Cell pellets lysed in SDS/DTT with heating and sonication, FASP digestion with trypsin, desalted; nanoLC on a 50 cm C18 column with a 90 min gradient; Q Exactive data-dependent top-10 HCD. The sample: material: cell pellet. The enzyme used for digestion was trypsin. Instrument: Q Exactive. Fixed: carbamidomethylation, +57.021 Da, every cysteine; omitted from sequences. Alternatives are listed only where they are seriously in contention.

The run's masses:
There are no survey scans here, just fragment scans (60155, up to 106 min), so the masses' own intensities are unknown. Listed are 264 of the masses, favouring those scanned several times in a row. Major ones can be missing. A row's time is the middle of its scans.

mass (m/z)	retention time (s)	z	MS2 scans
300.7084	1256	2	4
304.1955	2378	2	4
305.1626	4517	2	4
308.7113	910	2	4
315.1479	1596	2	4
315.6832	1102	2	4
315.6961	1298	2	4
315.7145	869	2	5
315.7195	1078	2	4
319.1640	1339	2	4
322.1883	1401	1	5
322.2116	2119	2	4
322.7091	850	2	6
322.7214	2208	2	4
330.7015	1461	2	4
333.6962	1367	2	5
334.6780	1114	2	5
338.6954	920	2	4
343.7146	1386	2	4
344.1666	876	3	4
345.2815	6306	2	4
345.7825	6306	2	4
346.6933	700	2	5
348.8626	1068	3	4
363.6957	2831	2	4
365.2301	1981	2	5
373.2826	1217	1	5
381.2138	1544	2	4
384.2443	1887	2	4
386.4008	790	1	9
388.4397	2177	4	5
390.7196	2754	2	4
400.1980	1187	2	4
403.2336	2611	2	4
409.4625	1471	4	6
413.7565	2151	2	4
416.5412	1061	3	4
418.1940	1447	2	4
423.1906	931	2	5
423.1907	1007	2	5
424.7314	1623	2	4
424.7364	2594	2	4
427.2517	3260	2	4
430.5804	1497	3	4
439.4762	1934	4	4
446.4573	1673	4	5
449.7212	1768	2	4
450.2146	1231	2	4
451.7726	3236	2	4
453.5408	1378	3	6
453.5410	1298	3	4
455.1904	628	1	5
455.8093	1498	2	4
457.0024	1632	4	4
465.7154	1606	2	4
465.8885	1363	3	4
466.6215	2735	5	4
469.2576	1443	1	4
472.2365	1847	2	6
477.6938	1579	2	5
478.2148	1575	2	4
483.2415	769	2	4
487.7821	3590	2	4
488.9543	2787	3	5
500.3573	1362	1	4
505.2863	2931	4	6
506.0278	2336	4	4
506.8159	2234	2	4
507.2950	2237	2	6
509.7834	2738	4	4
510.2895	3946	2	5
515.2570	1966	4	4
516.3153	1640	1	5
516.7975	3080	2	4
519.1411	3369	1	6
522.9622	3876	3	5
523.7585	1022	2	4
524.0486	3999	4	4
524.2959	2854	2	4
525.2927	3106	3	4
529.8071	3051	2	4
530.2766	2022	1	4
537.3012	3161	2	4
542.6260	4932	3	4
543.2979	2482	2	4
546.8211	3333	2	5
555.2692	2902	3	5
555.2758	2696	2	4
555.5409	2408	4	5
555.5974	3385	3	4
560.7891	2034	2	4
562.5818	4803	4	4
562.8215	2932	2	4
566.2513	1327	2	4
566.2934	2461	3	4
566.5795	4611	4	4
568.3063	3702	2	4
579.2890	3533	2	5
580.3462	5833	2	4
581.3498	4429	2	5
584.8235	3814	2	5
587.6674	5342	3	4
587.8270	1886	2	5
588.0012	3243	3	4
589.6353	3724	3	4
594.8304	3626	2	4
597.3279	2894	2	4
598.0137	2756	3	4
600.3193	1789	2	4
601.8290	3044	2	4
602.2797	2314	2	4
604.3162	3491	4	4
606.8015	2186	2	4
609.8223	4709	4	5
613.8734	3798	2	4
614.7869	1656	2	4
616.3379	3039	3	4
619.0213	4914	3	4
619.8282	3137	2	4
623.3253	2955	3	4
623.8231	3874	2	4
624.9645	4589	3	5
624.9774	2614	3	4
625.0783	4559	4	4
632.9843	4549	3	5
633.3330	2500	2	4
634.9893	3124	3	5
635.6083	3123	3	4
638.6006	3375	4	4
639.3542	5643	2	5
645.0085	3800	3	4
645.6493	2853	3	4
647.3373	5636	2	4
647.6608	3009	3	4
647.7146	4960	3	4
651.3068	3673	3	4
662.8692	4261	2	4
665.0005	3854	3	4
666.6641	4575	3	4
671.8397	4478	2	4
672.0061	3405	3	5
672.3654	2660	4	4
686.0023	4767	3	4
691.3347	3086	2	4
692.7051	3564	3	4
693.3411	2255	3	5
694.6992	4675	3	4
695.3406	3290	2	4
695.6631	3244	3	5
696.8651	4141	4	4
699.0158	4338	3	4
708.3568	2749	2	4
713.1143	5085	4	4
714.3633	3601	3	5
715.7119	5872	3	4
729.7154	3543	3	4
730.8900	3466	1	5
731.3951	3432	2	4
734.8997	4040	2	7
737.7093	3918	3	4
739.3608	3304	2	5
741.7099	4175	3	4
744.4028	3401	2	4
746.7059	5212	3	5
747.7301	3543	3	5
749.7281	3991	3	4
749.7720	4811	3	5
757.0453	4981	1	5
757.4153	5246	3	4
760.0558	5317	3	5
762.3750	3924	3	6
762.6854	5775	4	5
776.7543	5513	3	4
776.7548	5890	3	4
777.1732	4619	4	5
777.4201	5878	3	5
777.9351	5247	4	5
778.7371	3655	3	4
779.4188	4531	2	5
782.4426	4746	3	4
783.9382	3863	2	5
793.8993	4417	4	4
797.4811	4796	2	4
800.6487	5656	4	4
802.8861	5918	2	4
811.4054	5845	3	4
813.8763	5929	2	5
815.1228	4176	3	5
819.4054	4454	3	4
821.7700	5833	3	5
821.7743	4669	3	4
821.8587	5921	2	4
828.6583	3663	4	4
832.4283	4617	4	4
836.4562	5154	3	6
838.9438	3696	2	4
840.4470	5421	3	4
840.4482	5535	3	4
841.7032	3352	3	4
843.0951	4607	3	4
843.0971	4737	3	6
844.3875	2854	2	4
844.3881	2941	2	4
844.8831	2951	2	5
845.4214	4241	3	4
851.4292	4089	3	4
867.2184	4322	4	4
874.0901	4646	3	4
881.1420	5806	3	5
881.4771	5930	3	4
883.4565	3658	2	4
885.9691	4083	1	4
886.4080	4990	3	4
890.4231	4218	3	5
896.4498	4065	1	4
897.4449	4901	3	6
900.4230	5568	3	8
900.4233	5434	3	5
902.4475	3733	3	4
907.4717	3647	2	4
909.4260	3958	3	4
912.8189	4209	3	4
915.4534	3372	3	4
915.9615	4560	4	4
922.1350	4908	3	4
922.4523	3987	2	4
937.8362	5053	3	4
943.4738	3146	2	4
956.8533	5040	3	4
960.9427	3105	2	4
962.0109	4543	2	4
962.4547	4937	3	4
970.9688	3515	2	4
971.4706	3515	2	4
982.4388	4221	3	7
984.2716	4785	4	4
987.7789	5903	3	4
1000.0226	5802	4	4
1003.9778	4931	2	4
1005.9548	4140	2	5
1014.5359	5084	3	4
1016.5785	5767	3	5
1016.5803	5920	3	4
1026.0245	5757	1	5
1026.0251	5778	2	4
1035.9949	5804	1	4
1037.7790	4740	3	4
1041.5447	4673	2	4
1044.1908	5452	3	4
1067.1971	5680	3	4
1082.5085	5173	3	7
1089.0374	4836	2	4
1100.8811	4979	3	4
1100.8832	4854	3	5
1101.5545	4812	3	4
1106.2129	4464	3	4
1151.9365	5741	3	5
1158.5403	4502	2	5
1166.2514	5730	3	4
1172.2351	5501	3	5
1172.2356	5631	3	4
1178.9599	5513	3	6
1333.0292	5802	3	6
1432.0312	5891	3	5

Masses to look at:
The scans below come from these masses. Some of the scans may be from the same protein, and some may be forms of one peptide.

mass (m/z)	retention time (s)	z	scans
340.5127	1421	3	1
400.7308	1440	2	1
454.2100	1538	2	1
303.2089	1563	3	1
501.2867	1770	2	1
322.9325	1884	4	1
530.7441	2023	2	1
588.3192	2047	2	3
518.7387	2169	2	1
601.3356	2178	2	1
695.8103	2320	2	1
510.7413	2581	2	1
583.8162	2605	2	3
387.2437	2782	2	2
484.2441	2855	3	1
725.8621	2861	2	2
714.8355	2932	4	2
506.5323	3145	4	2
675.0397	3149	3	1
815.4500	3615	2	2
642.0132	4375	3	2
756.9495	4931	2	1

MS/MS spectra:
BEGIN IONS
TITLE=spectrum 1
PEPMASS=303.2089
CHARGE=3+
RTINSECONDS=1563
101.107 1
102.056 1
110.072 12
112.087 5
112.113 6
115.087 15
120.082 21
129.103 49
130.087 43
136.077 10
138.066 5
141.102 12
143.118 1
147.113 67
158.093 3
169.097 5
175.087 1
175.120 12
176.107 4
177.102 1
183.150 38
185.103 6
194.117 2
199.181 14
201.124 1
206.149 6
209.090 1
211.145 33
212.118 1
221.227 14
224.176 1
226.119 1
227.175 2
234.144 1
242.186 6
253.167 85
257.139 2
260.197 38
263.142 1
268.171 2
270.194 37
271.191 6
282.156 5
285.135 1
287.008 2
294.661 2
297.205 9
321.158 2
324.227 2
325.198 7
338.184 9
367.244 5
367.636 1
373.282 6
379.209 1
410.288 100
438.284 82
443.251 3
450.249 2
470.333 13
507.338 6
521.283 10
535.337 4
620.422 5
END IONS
Top hit: IRPAPIIK
Estimated probability: 99%
Alternatives: none in contention
Ion assignments:
147.113 y1 +K
260.197 y2 +I
373.282 y3 +I
470.333 y4 +P
271.191 y5^2+ +A
270.194 b2 +IR
367.244 b3 +P
438.284 b4 +A
535.337 b5 +P
268.171 b5^2+
129.103 y1-H2O
130.087 y1-NH3
242.186 y2-H2O
253.167 b2-NH3
175.120 b3-H2O^2+
410.288 a4
507.338 a5
297.205 prec-H2O^3+
141.102 int(PA-CO)
169.097 int(PA)
183.150 int(PI-CO)
199.181 int(II-CO)
211.145 int(PI)
227.175 int(II)
324.227 int(PII)
325.198 int(RPA)
101.107 immonium K
112.087 immonium R-NH3

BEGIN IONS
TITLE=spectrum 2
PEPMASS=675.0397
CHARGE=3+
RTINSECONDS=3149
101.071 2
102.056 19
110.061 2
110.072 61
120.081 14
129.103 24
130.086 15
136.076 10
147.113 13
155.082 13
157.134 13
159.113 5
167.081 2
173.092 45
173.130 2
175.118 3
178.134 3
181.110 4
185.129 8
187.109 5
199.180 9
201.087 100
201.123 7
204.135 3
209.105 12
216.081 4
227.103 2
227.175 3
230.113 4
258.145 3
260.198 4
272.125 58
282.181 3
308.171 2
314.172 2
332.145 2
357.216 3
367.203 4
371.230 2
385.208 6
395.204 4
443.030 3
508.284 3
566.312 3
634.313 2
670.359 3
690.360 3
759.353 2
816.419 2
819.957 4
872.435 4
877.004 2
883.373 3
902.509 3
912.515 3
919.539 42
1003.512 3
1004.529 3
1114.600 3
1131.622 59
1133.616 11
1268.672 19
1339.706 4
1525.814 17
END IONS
Top hit: AEALISVAHPDFRDQLIK
Estimated probability: 99%
Alternatives: none in contention
Ion assignments:
147.113 y1 +K
260.198 y2 +I
919.539 y7
1131.622 y9 +PD
566.312 y9^2+
1268.672 y10 +H
1339.706 y11 +A
670.359 y11^2+
1525.814 y13 +SV
819.957 y14^2+ +I
201.087 b2 +AE
272.125 b3 +A
385.208 b4 +L
129.103 y1-H2O
130.086 y1-NH3
902.509 y7-NH3
1114.600 y9-NH3
367.203 b4-H2O
173.092 a2
357.216 a4
157.134 int(AL-CO)
159.113 int(SV-CO)
173.130 int(IS-CO)
181.110 int(AH-CO)
185.129 int(AL)
187.109 int(SV)
199.180 int(LI-CO)
201.123 int(IS)
209.105 int(AH)
227.175 int(LI)
258.145 int(SVA)
308.171 int(VAH)
314.172 int(EAL)
371.230 int(ISVA)
395.204 int(SVAH)
101.071 immonium Q
102.056 immonium E
110.072 immonium H
120.081 immonium F

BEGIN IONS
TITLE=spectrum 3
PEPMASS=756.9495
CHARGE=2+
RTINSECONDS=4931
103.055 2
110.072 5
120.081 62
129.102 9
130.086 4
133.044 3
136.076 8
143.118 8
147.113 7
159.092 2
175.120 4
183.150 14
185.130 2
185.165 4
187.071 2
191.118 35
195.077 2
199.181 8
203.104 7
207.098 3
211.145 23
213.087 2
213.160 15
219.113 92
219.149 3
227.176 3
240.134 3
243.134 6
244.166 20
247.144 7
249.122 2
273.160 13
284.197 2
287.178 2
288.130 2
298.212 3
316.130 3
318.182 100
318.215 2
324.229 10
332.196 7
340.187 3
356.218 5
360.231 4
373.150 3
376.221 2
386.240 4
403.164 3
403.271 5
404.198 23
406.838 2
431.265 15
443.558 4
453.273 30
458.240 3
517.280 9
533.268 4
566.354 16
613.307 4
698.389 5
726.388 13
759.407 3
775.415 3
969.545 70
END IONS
Top hit: AFVLIPLLELCPK
Estimated probability: 99%
Alternatives: none in contention
Ion assignments:
147.113 y1 +K
244.166 y2 +P
404.198 y3 +C
517.280 y4 +L
759.407 y6 +LE
969.545 y8 +PL
219.113 b2 +AF
318.182 b3 +V
431.265 b4 +L
129.102 y1-H2O
130.086 y1-NH3
191.118 a2
403.271 a4
183.150 int(IP-CO)
185.165 int(VL-CO)
199.181 int(LI-CO)
211.145 int(IP)
213.160 int(VL)
219.149 int(FV-CO)
227.176 int(LI)
243.134 int(LE)
247.144 int(FV)
324.229 int(LIP)
356.218 int(LLE)
360.231 int(FVL)
403.164 int(ELC)
453.273 int(PLLE)
566.354 int(PLLEL)
726.388 int(PLLELC)
120.081 immonium F
133.044 immonium C(cam)

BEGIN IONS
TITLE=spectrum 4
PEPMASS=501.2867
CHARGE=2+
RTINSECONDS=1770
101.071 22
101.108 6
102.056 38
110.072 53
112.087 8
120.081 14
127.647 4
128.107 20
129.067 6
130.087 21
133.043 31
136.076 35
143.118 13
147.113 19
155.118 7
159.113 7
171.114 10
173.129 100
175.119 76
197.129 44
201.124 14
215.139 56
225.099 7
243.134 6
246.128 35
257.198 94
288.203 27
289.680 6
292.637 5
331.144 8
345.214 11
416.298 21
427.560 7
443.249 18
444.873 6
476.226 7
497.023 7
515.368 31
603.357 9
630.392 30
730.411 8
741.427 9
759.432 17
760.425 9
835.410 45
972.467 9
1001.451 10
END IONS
Top hit: ELEDVKIR
Estimated probability: 99%
Alternatives: none in contention
Ion assignments:
175.119 y1 +R
288.203 y2 +I
416.298 y3 +K
515.368 y4 +V
630.392 y5 +D
759.432 y6 +E
243.134 b2 +EL
741.427 y6-H2O
102.056 a1
215.139 a2
101.108 immonium K
112.087 immonium R-NH3

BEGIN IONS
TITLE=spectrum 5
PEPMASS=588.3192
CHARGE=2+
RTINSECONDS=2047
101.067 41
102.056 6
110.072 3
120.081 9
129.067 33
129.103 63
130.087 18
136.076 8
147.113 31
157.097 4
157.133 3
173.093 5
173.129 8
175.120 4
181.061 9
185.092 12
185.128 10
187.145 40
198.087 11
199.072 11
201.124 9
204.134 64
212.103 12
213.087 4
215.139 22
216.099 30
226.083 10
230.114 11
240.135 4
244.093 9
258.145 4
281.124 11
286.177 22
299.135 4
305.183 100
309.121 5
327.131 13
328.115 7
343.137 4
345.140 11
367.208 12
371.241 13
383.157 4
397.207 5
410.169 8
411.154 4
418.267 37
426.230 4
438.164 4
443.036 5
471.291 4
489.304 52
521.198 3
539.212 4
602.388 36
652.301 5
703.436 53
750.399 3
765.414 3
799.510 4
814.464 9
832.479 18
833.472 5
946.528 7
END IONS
Top hit: GATNETLALTGK
Estimated probability: 99%
Alternatives: none in contention
Ion assignments:
147.113 y1 +K
204.134 y2 +G
305.183 y3 +T
418.267 y4 +L
489.304 y5 +A
602.388 y6 +L
703.436 y7 +T
832.479 y8 +E
946.528 y9 +N
129.067 b2 +GA
230.114 b3 +T
129.103 y1-H2O
130.087 y1-NH3
471.291 y5-H2O
814.464 y8-H2O
212.103 b3-H2O
327.131 b4-NH3
157.133 int(LA-CO)
173.093 int(AT)
185.128 int(LA)
187.145 int(TL-CO)
198.087 int(TN-H2O)
215.139 int(TL)
216.099 int(TN)
226.083 int(NE-H2O)
244.093 int(NE)
286.177 int(TLA)
345.140 int(TNE)
102.056 immonium E

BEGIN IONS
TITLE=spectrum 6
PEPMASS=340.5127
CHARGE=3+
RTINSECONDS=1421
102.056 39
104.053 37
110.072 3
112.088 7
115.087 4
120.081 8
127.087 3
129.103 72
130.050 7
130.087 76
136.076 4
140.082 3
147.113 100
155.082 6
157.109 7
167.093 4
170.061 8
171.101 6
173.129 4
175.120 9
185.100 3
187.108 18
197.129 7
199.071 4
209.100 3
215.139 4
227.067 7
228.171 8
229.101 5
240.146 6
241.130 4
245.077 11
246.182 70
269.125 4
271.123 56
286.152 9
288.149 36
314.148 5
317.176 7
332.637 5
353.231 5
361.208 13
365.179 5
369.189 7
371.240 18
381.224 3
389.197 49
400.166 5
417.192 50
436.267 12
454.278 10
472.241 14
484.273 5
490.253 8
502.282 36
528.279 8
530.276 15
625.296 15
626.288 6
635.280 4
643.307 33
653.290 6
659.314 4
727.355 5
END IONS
Top hit: MRELEDVK
Estimated probability: 99%
Alternatives: none in contention
Ion assignments:
147.113 y1 +K
246.182 y2 +V
361.208 y3 +D
490.253 y4 +E
288.149 b2 +MR
417.192 b3 +E
209.100 b3^2+
530.276 b4 +L
659.314 b5 +E
129.103 y1-H2O
130.087 y1-NH3
228.171 y2-H2O
472.241 y4-H2O
271.123 b2-NH3
400.166 b3-NH3
389.197 a3
502.282 a4
227.067 int(ED-H2O)
245.077 int(ED)
286.152 int(RE)
528.279 int(RELE)
102.056 immonium E
104.053 immonium M
112.088 immonium R-NH3

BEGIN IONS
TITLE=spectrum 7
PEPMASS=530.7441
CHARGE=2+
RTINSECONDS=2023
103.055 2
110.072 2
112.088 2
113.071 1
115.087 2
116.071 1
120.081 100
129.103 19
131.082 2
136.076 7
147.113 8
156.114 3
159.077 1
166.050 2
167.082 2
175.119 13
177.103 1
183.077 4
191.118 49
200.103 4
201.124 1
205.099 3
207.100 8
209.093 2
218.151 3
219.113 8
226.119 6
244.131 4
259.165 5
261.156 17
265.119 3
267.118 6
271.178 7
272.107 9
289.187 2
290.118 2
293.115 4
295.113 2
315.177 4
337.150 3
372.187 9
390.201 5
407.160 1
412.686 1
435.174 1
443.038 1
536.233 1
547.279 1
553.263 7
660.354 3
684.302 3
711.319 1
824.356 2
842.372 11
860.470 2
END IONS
Top hit: AFGTMYENK
Estimated probability: 99%
Alternatives: none in contention
Ion assignments:
147.113 y1 +K
261.156 y2 +N
390.201 y3 +E
553.263 y4 +Y
684.302 y5 +M
842.372 y7 +GT
219.113 b2 +AF
129.103 y1-H2O
244.131 y2-NH3
372.187 y3-H2O
536.233 y4-NH3
824.356 y7-H2O
412.686 y7-H2O^2+
191.118 a2
131.082 int(GT-CO)
159.077 int(GT)
177.103 int(FG-CO)
205.099 int(FG)
265.119 int(YE-CO)
267.118 int(MY-CO)
272.107 int(GTM-H2O)
290.118 int(GTM)
293.115 int(YE)
295.113 int(MY)
407.160 int(YEN)
120.081 immonium F
136.076 immonium Y

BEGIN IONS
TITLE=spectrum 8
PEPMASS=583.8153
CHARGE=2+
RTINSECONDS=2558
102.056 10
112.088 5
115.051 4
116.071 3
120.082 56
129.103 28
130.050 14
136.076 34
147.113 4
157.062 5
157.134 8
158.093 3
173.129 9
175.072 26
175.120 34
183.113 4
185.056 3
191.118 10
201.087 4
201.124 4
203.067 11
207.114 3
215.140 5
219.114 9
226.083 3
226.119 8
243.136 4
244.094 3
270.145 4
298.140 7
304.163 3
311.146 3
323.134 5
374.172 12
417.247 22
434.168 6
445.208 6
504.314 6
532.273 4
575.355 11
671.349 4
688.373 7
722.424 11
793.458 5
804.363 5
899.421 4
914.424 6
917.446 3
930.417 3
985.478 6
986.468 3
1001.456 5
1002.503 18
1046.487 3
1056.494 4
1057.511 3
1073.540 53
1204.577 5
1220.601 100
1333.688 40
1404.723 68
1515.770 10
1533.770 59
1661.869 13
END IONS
Top hit: [-17.0265]-QVYAFAAGTKK
Estimated probability: 99%
Alternatives: none in contention
Ion assignments:
147.113 y1 +K
504.314 y5
575.355 y6 +A
722.424 y7 +F
793.458 y8 +A
374.172 b3 +[-17.0265]-QVY
445.208 b4 +A
129.103 y1-H2O
1002.503 b10-H2O
183.113 a2
120.082 immonium F
136.076 immonium Y
Probably mixed in: DSLENNKEAIFAANERDIER, 4+, precursor 584.29. Ions: y1 175.120, b2 203.067, y2 304.163, y3 417.247, y4 532.273, y5 688.373, b8 930.417, b9 1001.456, y9 1073.540, y10 1220.601, y11 1333.688, y12 1404.723, y13 1533.770, y14 1661.869

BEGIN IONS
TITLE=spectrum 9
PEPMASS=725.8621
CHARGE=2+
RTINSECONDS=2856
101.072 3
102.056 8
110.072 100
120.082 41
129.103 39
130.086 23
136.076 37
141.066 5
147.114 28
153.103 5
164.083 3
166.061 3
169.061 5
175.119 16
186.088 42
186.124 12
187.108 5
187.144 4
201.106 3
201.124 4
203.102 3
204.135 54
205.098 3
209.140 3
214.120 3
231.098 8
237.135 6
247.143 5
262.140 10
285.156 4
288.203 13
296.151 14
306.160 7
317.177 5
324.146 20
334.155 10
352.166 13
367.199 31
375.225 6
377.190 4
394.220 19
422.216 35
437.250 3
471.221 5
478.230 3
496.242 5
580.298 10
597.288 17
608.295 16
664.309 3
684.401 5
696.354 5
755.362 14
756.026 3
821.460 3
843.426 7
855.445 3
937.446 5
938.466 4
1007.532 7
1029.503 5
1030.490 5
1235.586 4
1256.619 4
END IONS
Top hit: ANVHWFVTEYGK
Estimated probability: 99%
Alternatives: none in contention
Ion assignments:
147.114 y1 +K
204.135 y2 +G
367.199 y3 +Y
496.242 y4 +E
597.288 y5 +T
696.354 y6 +V
843.426 y7 +F
1029.503 y8 +W
186.088 b2 +AN
285.156 b3 +V
422.216 b4 +H
608.295 b5 +W
755.362 b6 +F
129.103 y1-H2O
130.086 y1-NH3
186.124 y2-H2O
187.108 y2-NH3
478.230 y4-H2O
169.061 b2-NH3
394.220 a4
580.298 a5
201.124 int(VT)
203.102 int(TE-CO)
209.140 int(VH-CO)
214.120 int(NV)
231.098 int(TE)
237.135 int(VH)
247.143 int(FV)
296.151 int(HW-CO)
306.160 int(WF-CO)
324.146 int(HW)
334.155 int(WF)
102.056 immonium E
110.072 immonium H
120.082 immonium F
136.076 immonium Y

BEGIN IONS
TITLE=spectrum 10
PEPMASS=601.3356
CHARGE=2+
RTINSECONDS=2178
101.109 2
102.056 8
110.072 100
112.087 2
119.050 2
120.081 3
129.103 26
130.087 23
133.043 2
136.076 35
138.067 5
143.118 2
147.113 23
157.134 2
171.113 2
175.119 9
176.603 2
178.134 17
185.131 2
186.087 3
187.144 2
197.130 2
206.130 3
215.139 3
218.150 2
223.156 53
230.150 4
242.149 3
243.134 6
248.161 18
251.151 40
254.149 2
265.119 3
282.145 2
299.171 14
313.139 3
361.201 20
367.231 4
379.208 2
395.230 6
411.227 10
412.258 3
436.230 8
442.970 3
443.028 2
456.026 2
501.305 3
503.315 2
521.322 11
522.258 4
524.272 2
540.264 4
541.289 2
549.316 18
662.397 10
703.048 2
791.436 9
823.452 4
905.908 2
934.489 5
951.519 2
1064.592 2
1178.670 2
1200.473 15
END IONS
Top hit: HLQGIIEYTK
Estimated probability: 99%
Alternatives: none in contention
Ion assignments:
147.113 y1 +K
248.161 y2 +T
411.227 y3 +Y
540.264 y4 +E
823.452 y7 +GII
951.519 y8 +Q
1064.592 y9 +L
251.151 b2 +HL
379.208 b3 +Q
436.230 b4 +G
549.316 b5 +I
662.397 b6 +I
791.436 b7 +E
129.103 y1-H2O
130.087 y1-NH3
230.150 y2-H2O
522.258 y4-H2O
934.489 y8-NH3
361.201 b3-H2O
223.156 a2
521.322 a5
143.118 int(GI-CO)
171.113 int(GI)
186.087 int(QG)
215.139 int(IE-CO)
242.149 int(LQ)
243.134 int(IE)
265.119 int(YT)
299.171 int(LQG)
412.258 int(LQGI)
101.109 immonium K
102.056 immonium E
110.072 immonium H
136.076 immonium Y

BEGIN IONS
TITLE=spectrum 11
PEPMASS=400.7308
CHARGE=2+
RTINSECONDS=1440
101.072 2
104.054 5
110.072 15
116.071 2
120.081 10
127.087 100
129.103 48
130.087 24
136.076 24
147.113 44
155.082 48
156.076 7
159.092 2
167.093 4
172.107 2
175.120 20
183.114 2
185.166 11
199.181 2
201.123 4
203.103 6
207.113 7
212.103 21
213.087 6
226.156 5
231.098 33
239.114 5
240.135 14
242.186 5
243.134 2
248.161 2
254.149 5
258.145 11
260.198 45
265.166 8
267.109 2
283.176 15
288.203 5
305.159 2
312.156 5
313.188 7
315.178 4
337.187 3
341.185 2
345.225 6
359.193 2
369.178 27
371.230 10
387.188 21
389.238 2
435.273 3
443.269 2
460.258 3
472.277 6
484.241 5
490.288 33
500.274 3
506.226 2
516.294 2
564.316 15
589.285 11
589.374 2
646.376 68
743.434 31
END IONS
Top hit: GPGVTEIK
Estimated probability: 99%
Alternatives: none in contention
Ion assignments:
147.113 y1 +K
260.198 y2 +I
389.238 y3 +E
490.288 y4 +T
646.376 y6 +GV
743.434 y7 +P
155.082 b2 +GP
212.103 b3 +G
129.103 y1-H2O
130.087 y1-NH3
242.186 y2-H2O
371.230 y3-H2O
472.277 y4-H2O
315.178 y6-NH3^2+
127.087 a2
183.114 int(VT-H2O)
201.123 int(VT)
203.103 int(TE-CO)
213.087 int(TE-H2O)
231.098 int(TE)
240.135 int(GVT-H2O)
243.134 int(EI)
254.149 int(PGV)
258.145 int(GVT)
387.188 int(GVTE)
484.241 int(PGVTE)

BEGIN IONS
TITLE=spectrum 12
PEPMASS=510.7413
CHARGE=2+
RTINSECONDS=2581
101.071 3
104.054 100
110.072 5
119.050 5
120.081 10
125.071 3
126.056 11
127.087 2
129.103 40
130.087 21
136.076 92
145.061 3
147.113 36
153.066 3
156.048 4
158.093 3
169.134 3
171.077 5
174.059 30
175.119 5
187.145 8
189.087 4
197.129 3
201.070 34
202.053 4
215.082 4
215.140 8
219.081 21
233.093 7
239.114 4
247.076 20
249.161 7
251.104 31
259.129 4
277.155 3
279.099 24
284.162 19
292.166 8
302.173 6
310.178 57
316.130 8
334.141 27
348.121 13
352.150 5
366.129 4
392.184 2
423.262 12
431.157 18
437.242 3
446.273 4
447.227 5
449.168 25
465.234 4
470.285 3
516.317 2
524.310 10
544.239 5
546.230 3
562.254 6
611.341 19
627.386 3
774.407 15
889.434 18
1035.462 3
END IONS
Top hit: MDYSTLYK
Estimated probability: 99%
Alternatives: none in contention
Ion assignments:
147.113 y1 +K
310.178 y2 +Y
423.262 y3 +L
524.310 y4 +T
611.341 y5 +S
774.407 y6 +Y
889.434 y7 +D
247.076 b2 +MD
129.103 y1-H2O
130.087 y1-NH3
292.166 y2-H2O
219.081 a2
171.077 int(ST-H2O)
187.145 int(TL-CO)
189.087 int(ST)
197.129 int(TL-H2O)
215.140 int(TL)
233.093 int(YS-H2O)
249.161 int(LY-CO)
251.104 int(YS)
277.155 int(LY)
279.099 int(DY)
284.162 int(STL-H2O)
302.173 int(STL)
334.141 int(YST-H2O)
348.121 int(DYS-H2O)
352.150 int(YST)
366.129 int(DYS)
465.234 int(YSTL)
104.054 immonium M
136.076 immonium Y

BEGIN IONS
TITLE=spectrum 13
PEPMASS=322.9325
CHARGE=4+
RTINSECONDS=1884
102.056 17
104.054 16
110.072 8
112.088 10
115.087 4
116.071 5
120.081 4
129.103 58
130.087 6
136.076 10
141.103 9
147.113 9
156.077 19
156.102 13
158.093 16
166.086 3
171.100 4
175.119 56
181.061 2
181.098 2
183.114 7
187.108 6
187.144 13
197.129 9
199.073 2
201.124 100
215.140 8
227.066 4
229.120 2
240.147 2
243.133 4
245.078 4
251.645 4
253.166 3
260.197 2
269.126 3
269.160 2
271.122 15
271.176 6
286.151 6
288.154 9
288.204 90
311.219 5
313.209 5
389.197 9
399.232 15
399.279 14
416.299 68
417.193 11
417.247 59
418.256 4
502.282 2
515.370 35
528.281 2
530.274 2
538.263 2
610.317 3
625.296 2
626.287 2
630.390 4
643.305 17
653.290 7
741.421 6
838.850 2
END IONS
Compared with scan 6, this peptide measures about 269.18 Da heavier. Shared peaks include scan 6's b2, b3 and b4. Moved by the same mass: scan 6's y1 to 416.299 (y3 here), y2 to 515.370 (y4 here), y3 to 630.390 (y5 here).
Top hit: MRELEDVKIR
Estimated probability: 99%
Alternatives: none in contention
Ion assignments:
175.119 y1 +R
288.204 y2 +I
416.299 y3 +K
515.370 y4 +V
630.390 y5 +D
288.154 b2 +MR
417.193 b3 +E
530.274 b4 +L
158.093 y1-NH3
271.176 y2-NH3
399.279 y3-NH3
741.421 y6-H2O
271.122 b2-NH3
389.197 a3
502.282 a4
215.140 int(EL-CO)
227.066 int(ED-H2O)
243.133 int(EL)
245.078 int(ED)
286.151 int(RE)
528.281 int(RELE)
102.056 immonium E
104.054 immonium M
112.088 immonium R-NH3

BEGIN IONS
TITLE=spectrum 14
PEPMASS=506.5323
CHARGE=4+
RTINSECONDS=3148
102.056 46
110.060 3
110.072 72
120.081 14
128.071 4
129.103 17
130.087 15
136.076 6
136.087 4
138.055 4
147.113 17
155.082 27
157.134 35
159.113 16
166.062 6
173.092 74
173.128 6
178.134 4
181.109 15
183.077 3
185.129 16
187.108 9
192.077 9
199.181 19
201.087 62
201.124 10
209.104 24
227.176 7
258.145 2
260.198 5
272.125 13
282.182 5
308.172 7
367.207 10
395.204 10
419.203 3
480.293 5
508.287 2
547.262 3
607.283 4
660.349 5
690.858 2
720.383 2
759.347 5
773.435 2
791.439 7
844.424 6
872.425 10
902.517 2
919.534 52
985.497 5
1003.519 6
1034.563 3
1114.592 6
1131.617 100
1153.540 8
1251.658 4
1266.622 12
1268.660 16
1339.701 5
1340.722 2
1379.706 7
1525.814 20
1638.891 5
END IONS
Same neutral mass as scan 2, at another charge and at about the same time. Recurring here: that scan's b3, y1, y2, y7, y9, y10, y11 and y13.
Top hit: AEALISVAHPDFRDQLIK
Estimated probability: 99%
Alternatives: none in contention
Ion assignments:
147.113 y1 +K
260.198 y2 +I
919.534 y7
1034.563 y8 +D
1131.617 y9 +P
1268.660 y10 +H
1339.701 y11 +A
1525.814 y13 +SV
1638.891 y14 +I
201.087 b2 +AE
272.125 b3 +A
129.103 y1-H2O
130.087 y1-NH3
902.517 y7-NH3
1114.592 y9-NH3
183.077 b2-H2O
173.092 a2
157.134 int(AL-CO)
159.113 int(SV-CO)
173.128 int(IS-CO)
181.109 int(AH-CO)
185.129 int(AL)
187.108 int(SV)
199.181 int(LI-CO)
201.124 int(IS)
209.104 int(AH)
227.176 int(LI)
258.145 int(SVA)
308.172 int(VAH)
395.204 int(SVAH)
419.203 int(DFR)
547.262 int(FRDQ)
759.347 int(PDFRDQ)
102.056 immonium E
110.072 immonium H
120.081 immonium F

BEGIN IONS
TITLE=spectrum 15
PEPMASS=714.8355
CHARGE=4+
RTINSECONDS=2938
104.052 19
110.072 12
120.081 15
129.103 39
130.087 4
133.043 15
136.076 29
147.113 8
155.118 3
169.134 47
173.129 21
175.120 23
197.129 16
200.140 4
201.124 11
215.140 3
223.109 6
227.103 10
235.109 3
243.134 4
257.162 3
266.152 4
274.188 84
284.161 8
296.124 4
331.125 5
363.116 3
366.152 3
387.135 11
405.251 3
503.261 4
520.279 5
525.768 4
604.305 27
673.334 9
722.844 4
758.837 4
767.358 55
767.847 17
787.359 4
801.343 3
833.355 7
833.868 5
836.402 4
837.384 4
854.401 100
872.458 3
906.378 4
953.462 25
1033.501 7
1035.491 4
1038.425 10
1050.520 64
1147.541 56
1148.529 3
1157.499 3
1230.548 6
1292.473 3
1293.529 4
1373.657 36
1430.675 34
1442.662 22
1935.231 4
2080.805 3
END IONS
Top hit: KLYDYVHNNPECMAAPVSYTNDVR
Estimated probability: 99%
Alternatives: none in contention
Ion assignments:
175.120 y1 +R
274.188 y2 +V
503.261 y4 +ND
604.305 y5 +T
767.358 y6 +Y
854.401 y7 +S
953.462 y8 +V
1050.520 y9 +P
525.768 y9^2+
405.251 b3 +KLY
520.279 b4 +D
1033.501 b8
1147.541 b9 +N
1373.657 b11 +PE
257.162 y2-NH3
836.402 y7-H2O
837.384 y7-NH3
758.837 b12-NH3^2+
169.134 int(PV-CO)
197.129 int(PV)
227.103 int(PE)
266.152 int(PVS-H2O)
284.161 int(PVS)
331.125 int(TND)
363.116 int(CMA)
366.152 int(HNN)
387.135 int(PEC)
104.052 immonium M
110.072 immonium H
133.043 immonium C(cam)
136.076 immonium Y

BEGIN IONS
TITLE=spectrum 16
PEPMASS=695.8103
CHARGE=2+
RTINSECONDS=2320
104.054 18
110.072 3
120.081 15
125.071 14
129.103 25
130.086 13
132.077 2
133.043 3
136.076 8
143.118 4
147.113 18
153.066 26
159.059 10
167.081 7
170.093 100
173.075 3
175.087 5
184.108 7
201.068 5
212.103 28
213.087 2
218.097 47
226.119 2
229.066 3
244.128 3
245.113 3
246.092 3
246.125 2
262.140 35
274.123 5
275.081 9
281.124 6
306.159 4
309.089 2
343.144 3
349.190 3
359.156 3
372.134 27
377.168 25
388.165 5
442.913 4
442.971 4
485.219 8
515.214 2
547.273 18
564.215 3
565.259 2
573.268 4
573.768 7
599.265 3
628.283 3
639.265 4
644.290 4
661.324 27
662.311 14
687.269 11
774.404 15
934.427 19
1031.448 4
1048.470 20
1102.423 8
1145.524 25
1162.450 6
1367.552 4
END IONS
Top hit: NMPNCLNGIDDK
Estimated probability: 99%
Alternatives: none in contention
Ion assignments:
147.113 y1 +K
262.140 y2 +D
377.168 y3 +D
547.273 y5 +GI
661.324 y6 +N
774.404 y7 +L
934.427 y8 +C
1048.470 y9 +N
1145.524 y10 +P
573.268 y10^2+
246.092 b2 +NM
343.144 b3 +P
129.103 y1-H2O
130.086 y1-NH3
244.128 y2-H2O
245.113 y2-NH3
359.156 y3-H2O
644.290 y6-NH3
1031.448 y9-NH3
229.066 b2-NH3
218.097 a2
184.108 int(PN-CO)
212.103 int(PN)
246.125 int(CL-CO)
274.123 int(CL)
275.081 int(NC)
372.134 int(PNC)
388.165 int(NCL)
485.219 int(PNCL)
599.265 int(PNCLN)
104.054 immonium M
133.043 immonium C(cam)

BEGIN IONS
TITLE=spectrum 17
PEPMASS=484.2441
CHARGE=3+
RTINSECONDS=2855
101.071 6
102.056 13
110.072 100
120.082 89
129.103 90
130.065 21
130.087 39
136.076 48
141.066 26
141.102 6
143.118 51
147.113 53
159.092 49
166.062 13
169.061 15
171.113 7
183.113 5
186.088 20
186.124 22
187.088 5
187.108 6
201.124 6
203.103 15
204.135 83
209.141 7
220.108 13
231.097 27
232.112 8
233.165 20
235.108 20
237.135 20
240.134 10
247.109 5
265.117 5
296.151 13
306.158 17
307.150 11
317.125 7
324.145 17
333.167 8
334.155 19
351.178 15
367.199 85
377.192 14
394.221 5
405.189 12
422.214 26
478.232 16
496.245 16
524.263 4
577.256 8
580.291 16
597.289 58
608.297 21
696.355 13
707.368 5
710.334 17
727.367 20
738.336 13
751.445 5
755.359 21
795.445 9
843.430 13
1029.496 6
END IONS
The same neutral mass as scan 9, in a different charge state and at about the same time. Recurring here: that scan's y1, y2, y3, y4, y5, y6, y7 and y8.
Top hit: ANVHWFVTEYGK
Estimated probability: 99%
Alternatives: none in contention
Ion assignments:
147.113 y1 +K
204.135 y2 +G
367.199 y3 +Y
496.245 y4 +E
597.289 y5 +T
696.355 y6 +V
843.430 y7 +F
1029.496 y8 +W
186.088 b2 +AN
422.214 b4 +VH
608.297 b5 +W
755.359 b6 +F
129.103 y1-H2O
130.087 y1-NH3
186.124 y2-H2O
187.108 y2-NH3
169.061 b2-NH3
405.189 b4-NH3
738.336 b6-NH3
394.221 a4
727.367 a6
478.232 prec-H2O^3+
183.113 int(VT-H2O)
201.124 int(VT)
203.103 int(TE-CO)
209.141 int(VH-CO)
231.097 int(TE)
237.135 int(VH)
296.151 int(HW-CO)
324.145 int(HW)
334.155 int(WF)
351.178 int(NVH)
102.056 immonium E
110.072 immonium H
120.082 immonium F
136.076 immonium Y
159.092 immonium W

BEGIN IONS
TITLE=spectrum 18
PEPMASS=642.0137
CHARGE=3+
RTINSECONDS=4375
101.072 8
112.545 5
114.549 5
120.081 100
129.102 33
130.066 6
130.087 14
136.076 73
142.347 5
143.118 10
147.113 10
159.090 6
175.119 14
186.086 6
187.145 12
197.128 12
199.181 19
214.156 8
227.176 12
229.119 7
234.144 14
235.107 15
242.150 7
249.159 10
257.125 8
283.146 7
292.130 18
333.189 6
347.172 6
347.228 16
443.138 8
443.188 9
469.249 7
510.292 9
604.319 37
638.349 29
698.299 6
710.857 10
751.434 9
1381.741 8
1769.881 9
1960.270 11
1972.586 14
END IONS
Top hit: QISGAGGQLDFVLGAYLSK
Estimated probability: 90%
Alternatives: none in contention
Ion assignments:
147.113 y1 +K
234.144 y2 +S
347.228 y3 +L
510.292 y4 +Y
638.349 y6 +GA
751.434 y7 +L
242.150 b2 +QI
129.102 y1-H2O
130.087 y1-NH3
101.072 a1
214.156 a2
186.086 int(GQ)
229.119 int(LD)
235.107 int(AY)
292.130 int(GAY)
120.081 immonium F
136.076 immonium Y

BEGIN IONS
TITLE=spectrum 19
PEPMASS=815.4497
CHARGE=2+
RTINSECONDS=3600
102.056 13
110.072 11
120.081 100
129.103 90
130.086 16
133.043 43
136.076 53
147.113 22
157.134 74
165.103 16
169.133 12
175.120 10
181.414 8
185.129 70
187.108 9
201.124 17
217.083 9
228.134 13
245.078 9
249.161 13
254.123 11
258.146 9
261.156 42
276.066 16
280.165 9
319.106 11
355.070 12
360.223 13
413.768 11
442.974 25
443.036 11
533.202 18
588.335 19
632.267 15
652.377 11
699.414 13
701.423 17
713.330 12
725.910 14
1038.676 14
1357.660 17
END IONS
Top hit: ALIDCSAVVIVEVNK
Estimated probability: 90%
Alternatives: none in contention
Ion assignments:
147.113 y1 +K
261.156 y2 +N
360.223 y3 +V
588.335 y5 +VE
701.423 y6 +I
185.129 b2 +AL
129.103 y1-H2O
130.086 y1-NH3
713.330 b7-H2O
157.134 a2
258.146 int(SAV)
319.106 int(CSA)
102.056 immonium E
133.043 immonium C(cam)

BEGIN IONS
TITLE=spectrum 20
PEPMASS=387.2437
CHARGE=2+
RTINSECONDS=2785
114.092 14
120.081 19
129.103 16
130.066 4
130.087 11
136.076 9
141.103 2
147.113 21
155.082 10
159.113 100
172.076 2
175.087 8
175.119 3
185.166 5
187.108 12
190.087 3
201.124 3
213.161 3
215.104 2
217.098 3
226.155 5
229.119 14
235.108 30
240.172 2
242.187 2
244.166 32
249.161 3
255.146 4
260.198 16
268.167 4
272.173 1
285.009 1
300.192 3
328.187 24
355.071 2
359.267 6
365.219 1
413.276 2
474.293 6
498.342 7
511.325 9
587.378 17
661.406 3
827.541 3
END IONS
Top hit: SVLDVIK
Estimated probability: 50%
Alternatives: SVIDVIK (50%)
The sequence fits with Ile and with Leu.
Ion assignments (first sequence):
147.113 y1 +K
260.198 y2 +I
359.267 y3 +V
474.293 y4 +D
587.378 y5 +L
187.108 b2 +SV
300.192 b3 +L
129.103 y1-H2O
130.087 y1-NH3
242.187 y2-H2O
159.113 a2
185.166 int(VL-CO)
201.124 int(LD-CO)
213.161 int(VL)
215.104 int(DV)
229.119 int(LD)
328.187 int(VLD)

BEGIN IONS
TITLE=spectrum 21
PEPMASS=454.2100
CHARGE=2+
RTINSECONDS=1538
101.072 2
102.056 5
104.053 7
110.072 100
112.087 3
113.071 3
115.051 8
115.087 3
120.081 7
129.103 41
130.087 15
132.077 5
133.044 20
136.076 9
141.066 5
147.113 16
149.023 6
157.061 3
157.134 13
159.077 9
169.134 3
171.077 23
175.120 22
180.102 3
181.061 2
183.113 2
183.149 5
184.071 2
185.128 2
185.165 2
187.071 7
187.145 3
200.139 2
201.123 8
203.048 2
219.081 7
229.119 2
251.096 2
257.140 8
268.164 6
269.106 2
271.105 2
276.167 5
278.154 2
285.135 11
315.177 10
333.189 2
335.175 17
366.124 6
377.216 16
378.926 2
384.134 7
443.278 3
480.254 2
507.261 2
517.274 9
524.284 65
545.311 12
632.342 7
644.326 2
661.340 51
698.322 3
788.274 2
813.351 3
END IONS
Top hit: DMHFTTR
Estimated probability: 99%
Alternatives: none in contention
Ion assignments:
175.120 y1 +R
276.167 y2 +T
377.216 y3 +T
524.284 y4 +F
661.340 y5 +H
384.134 b3 +DMH
507.261 y4-NH3
366.124 b3-H2O
219.081 a2
257.140 int(HF-CO)
269.106 int(MH)
285.135 int(HF)
104.053 immonium M
110.072 immonium H
112.087 immonium R-NH3
120.081 immonium F

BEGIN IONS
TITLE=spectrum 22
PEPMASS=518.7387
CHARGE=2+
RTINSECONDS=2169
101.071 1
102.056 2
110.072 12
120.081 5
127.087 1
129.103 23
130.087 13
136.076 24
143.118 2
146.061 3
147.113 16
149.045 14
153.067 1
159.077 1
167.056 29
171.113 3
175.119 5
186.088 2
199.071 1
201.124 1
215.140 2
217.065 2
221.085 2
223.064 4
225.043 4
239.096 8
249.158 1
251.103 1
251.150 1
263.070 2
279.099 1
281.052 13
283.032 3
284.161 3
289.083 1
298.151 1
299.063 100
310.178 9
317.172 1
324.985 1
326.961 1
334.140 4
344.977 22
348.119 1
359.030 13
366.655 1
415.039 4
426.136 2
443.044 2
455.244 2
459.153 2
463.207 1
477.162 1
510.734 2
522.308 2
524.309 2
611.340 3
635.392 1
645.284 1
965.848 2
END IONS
Against scan 12, the neutral mass is about 15.99 Da heavier. The peaks in common include that scan's y1, y2, y4 and y5. Moved by the same mass: scan 12's b2 to 263.070.
Top hit: M[+15.9949]DYSTLYK
Estimated probability: 99%
Alternatives: none in contention
Ion assignments:
147.113 y1 +K
310.178 y2 +Y
524.309 y4 +TL
611.340 y5 +S
263.070 b2 +M[+15.9949]D
426.136 b3 +Y
129.103 y1-H2O
130.087 y1-NH3
199.071 b2-CH4SO
136.076 immonium Y

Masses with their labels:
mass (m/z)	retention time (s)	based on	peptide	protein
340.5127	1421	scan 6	MRELEDVK	Butyryl-CoA:acetate CoA-transferase (A0AAE6IVX4)
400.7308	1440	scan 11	GPGVTEIK	Succinylglutamate desuccinylase (A0AAE6M7X5)
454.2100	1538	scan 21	DMHFTTR	Succinylglutamate desuccinylase (A0AAE6M7X5)
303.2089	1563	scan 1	IRPAPIIK	folK
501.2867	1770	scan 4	ELEDVKIR	Butyryl-CoA:acetate CoA-transferase (A0AAE6IVX4)
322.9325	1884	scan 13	MRELEDVKIR	Butyryl-CoA:acetate CoA-transferase (A0AAE6IVX4)
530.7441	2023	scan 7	AFGTMYENK	Succinylglutamate desuccinylase (A0AAE6M7X5)
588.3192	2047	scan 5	GATNETLALTGK	Succinylglutamate desuccinylase (A0AAE6M7X5)
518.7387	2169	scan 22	M[+15.9949]DYSTLYK	Butyryl-CoA:acetate CoA-transferase (A0AAE6IVX4)
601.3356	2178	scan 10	HLQGIIEYTK	Succinylglutamate desuccinylase (A0AAE6M7X5)
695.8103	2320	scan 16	NMPNCLNGIDDK	Butyryl-CoA:acetate CoA-transferase (A0AAE6IVX4)
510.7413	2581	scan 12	MDYSTLYK	Butyryl-CoA:acetate CoA-transferase (A0AAE6IVX4)
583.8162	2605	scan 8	[-17.0265]-QVYAFAAGTKK	Butyryl-CoA:acetate CoA-transferase (A0AAE6IVX4)
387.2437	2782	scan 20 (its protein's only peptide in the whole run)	SVLDVIK (I or L uncertain)	Iron chelate uptake ABC transporter, FeCT family, permease protein (A0A0B7GZL0) (rests on one peptide)
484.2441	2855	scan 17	ANVHWFVTEYGK	Butyryl-CoA:acetate CoA-transferase (A0AAE6IVX4)
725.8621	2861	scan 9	ANVHWFVTEYGK	Butyryl-CoA:acetate CoA-transferase (A0AAE6IVX4)
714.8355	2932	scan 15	KLYDYVHNNPECMAAPVSYTNDVR	Butyryl-CoA:acetate CoA-transferase (A0AAE6IVX4)
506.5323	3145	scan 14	AEALISVAHPDFRDQLIK	Butyryl-CoA:acetate CoA-transferase (A0AAE6IVX4)
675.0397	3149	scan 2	AEALISVAHPDFRDQLIK	Butyryl-CoA:acetate CoA-transferase (A0AAE6IVX4)
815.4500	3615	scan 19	ALIDCSAVVIVEVNK	Butyryl-CoA:acetate CoA-transferase (A0AAE6IVX4)
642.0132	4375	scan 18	QISGAGGQLDFVLGAYLSK	Butyryl-CoA:acetate CoA-transferase (A0AAE6IVX4)
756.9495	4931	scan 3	AFVLIPLLELCPK	folK

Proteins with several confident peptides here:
- Scans 1 and 3: 2 peptides of 2-amino-4-hydroxy-6-hydroxymethyldihydropteridine pyrophosphokinase (folK, A0A0B7H164, Treponema phagedenis). These scans cover residues 83-90 and 123-135 of its 164 residues.
- Scans 2, 4, 6, 8, 9, 12, 13, 14, 15, 16, 17, 18, 19 and 22: 11 peptides of Butyryl-CoA:acetate CoA-transferase (FUT82_13555, A0AAE6IVX4, Treponema phagedenis). These scans cover residues 1-8, 47-56, 144-170, 272-305, 337-355, 393-404 and 416-433 of its 447 residues.
- Scans 5, 7, 10, 11 and 21: 5 peptides of Succinylglutamate desuccinylase (FUT82_07275, A0AAE6M7X5, Treponema phagedenis). These scans cover residues 38-45, 129-135, 290-301 and 332-350 of its 383 residues.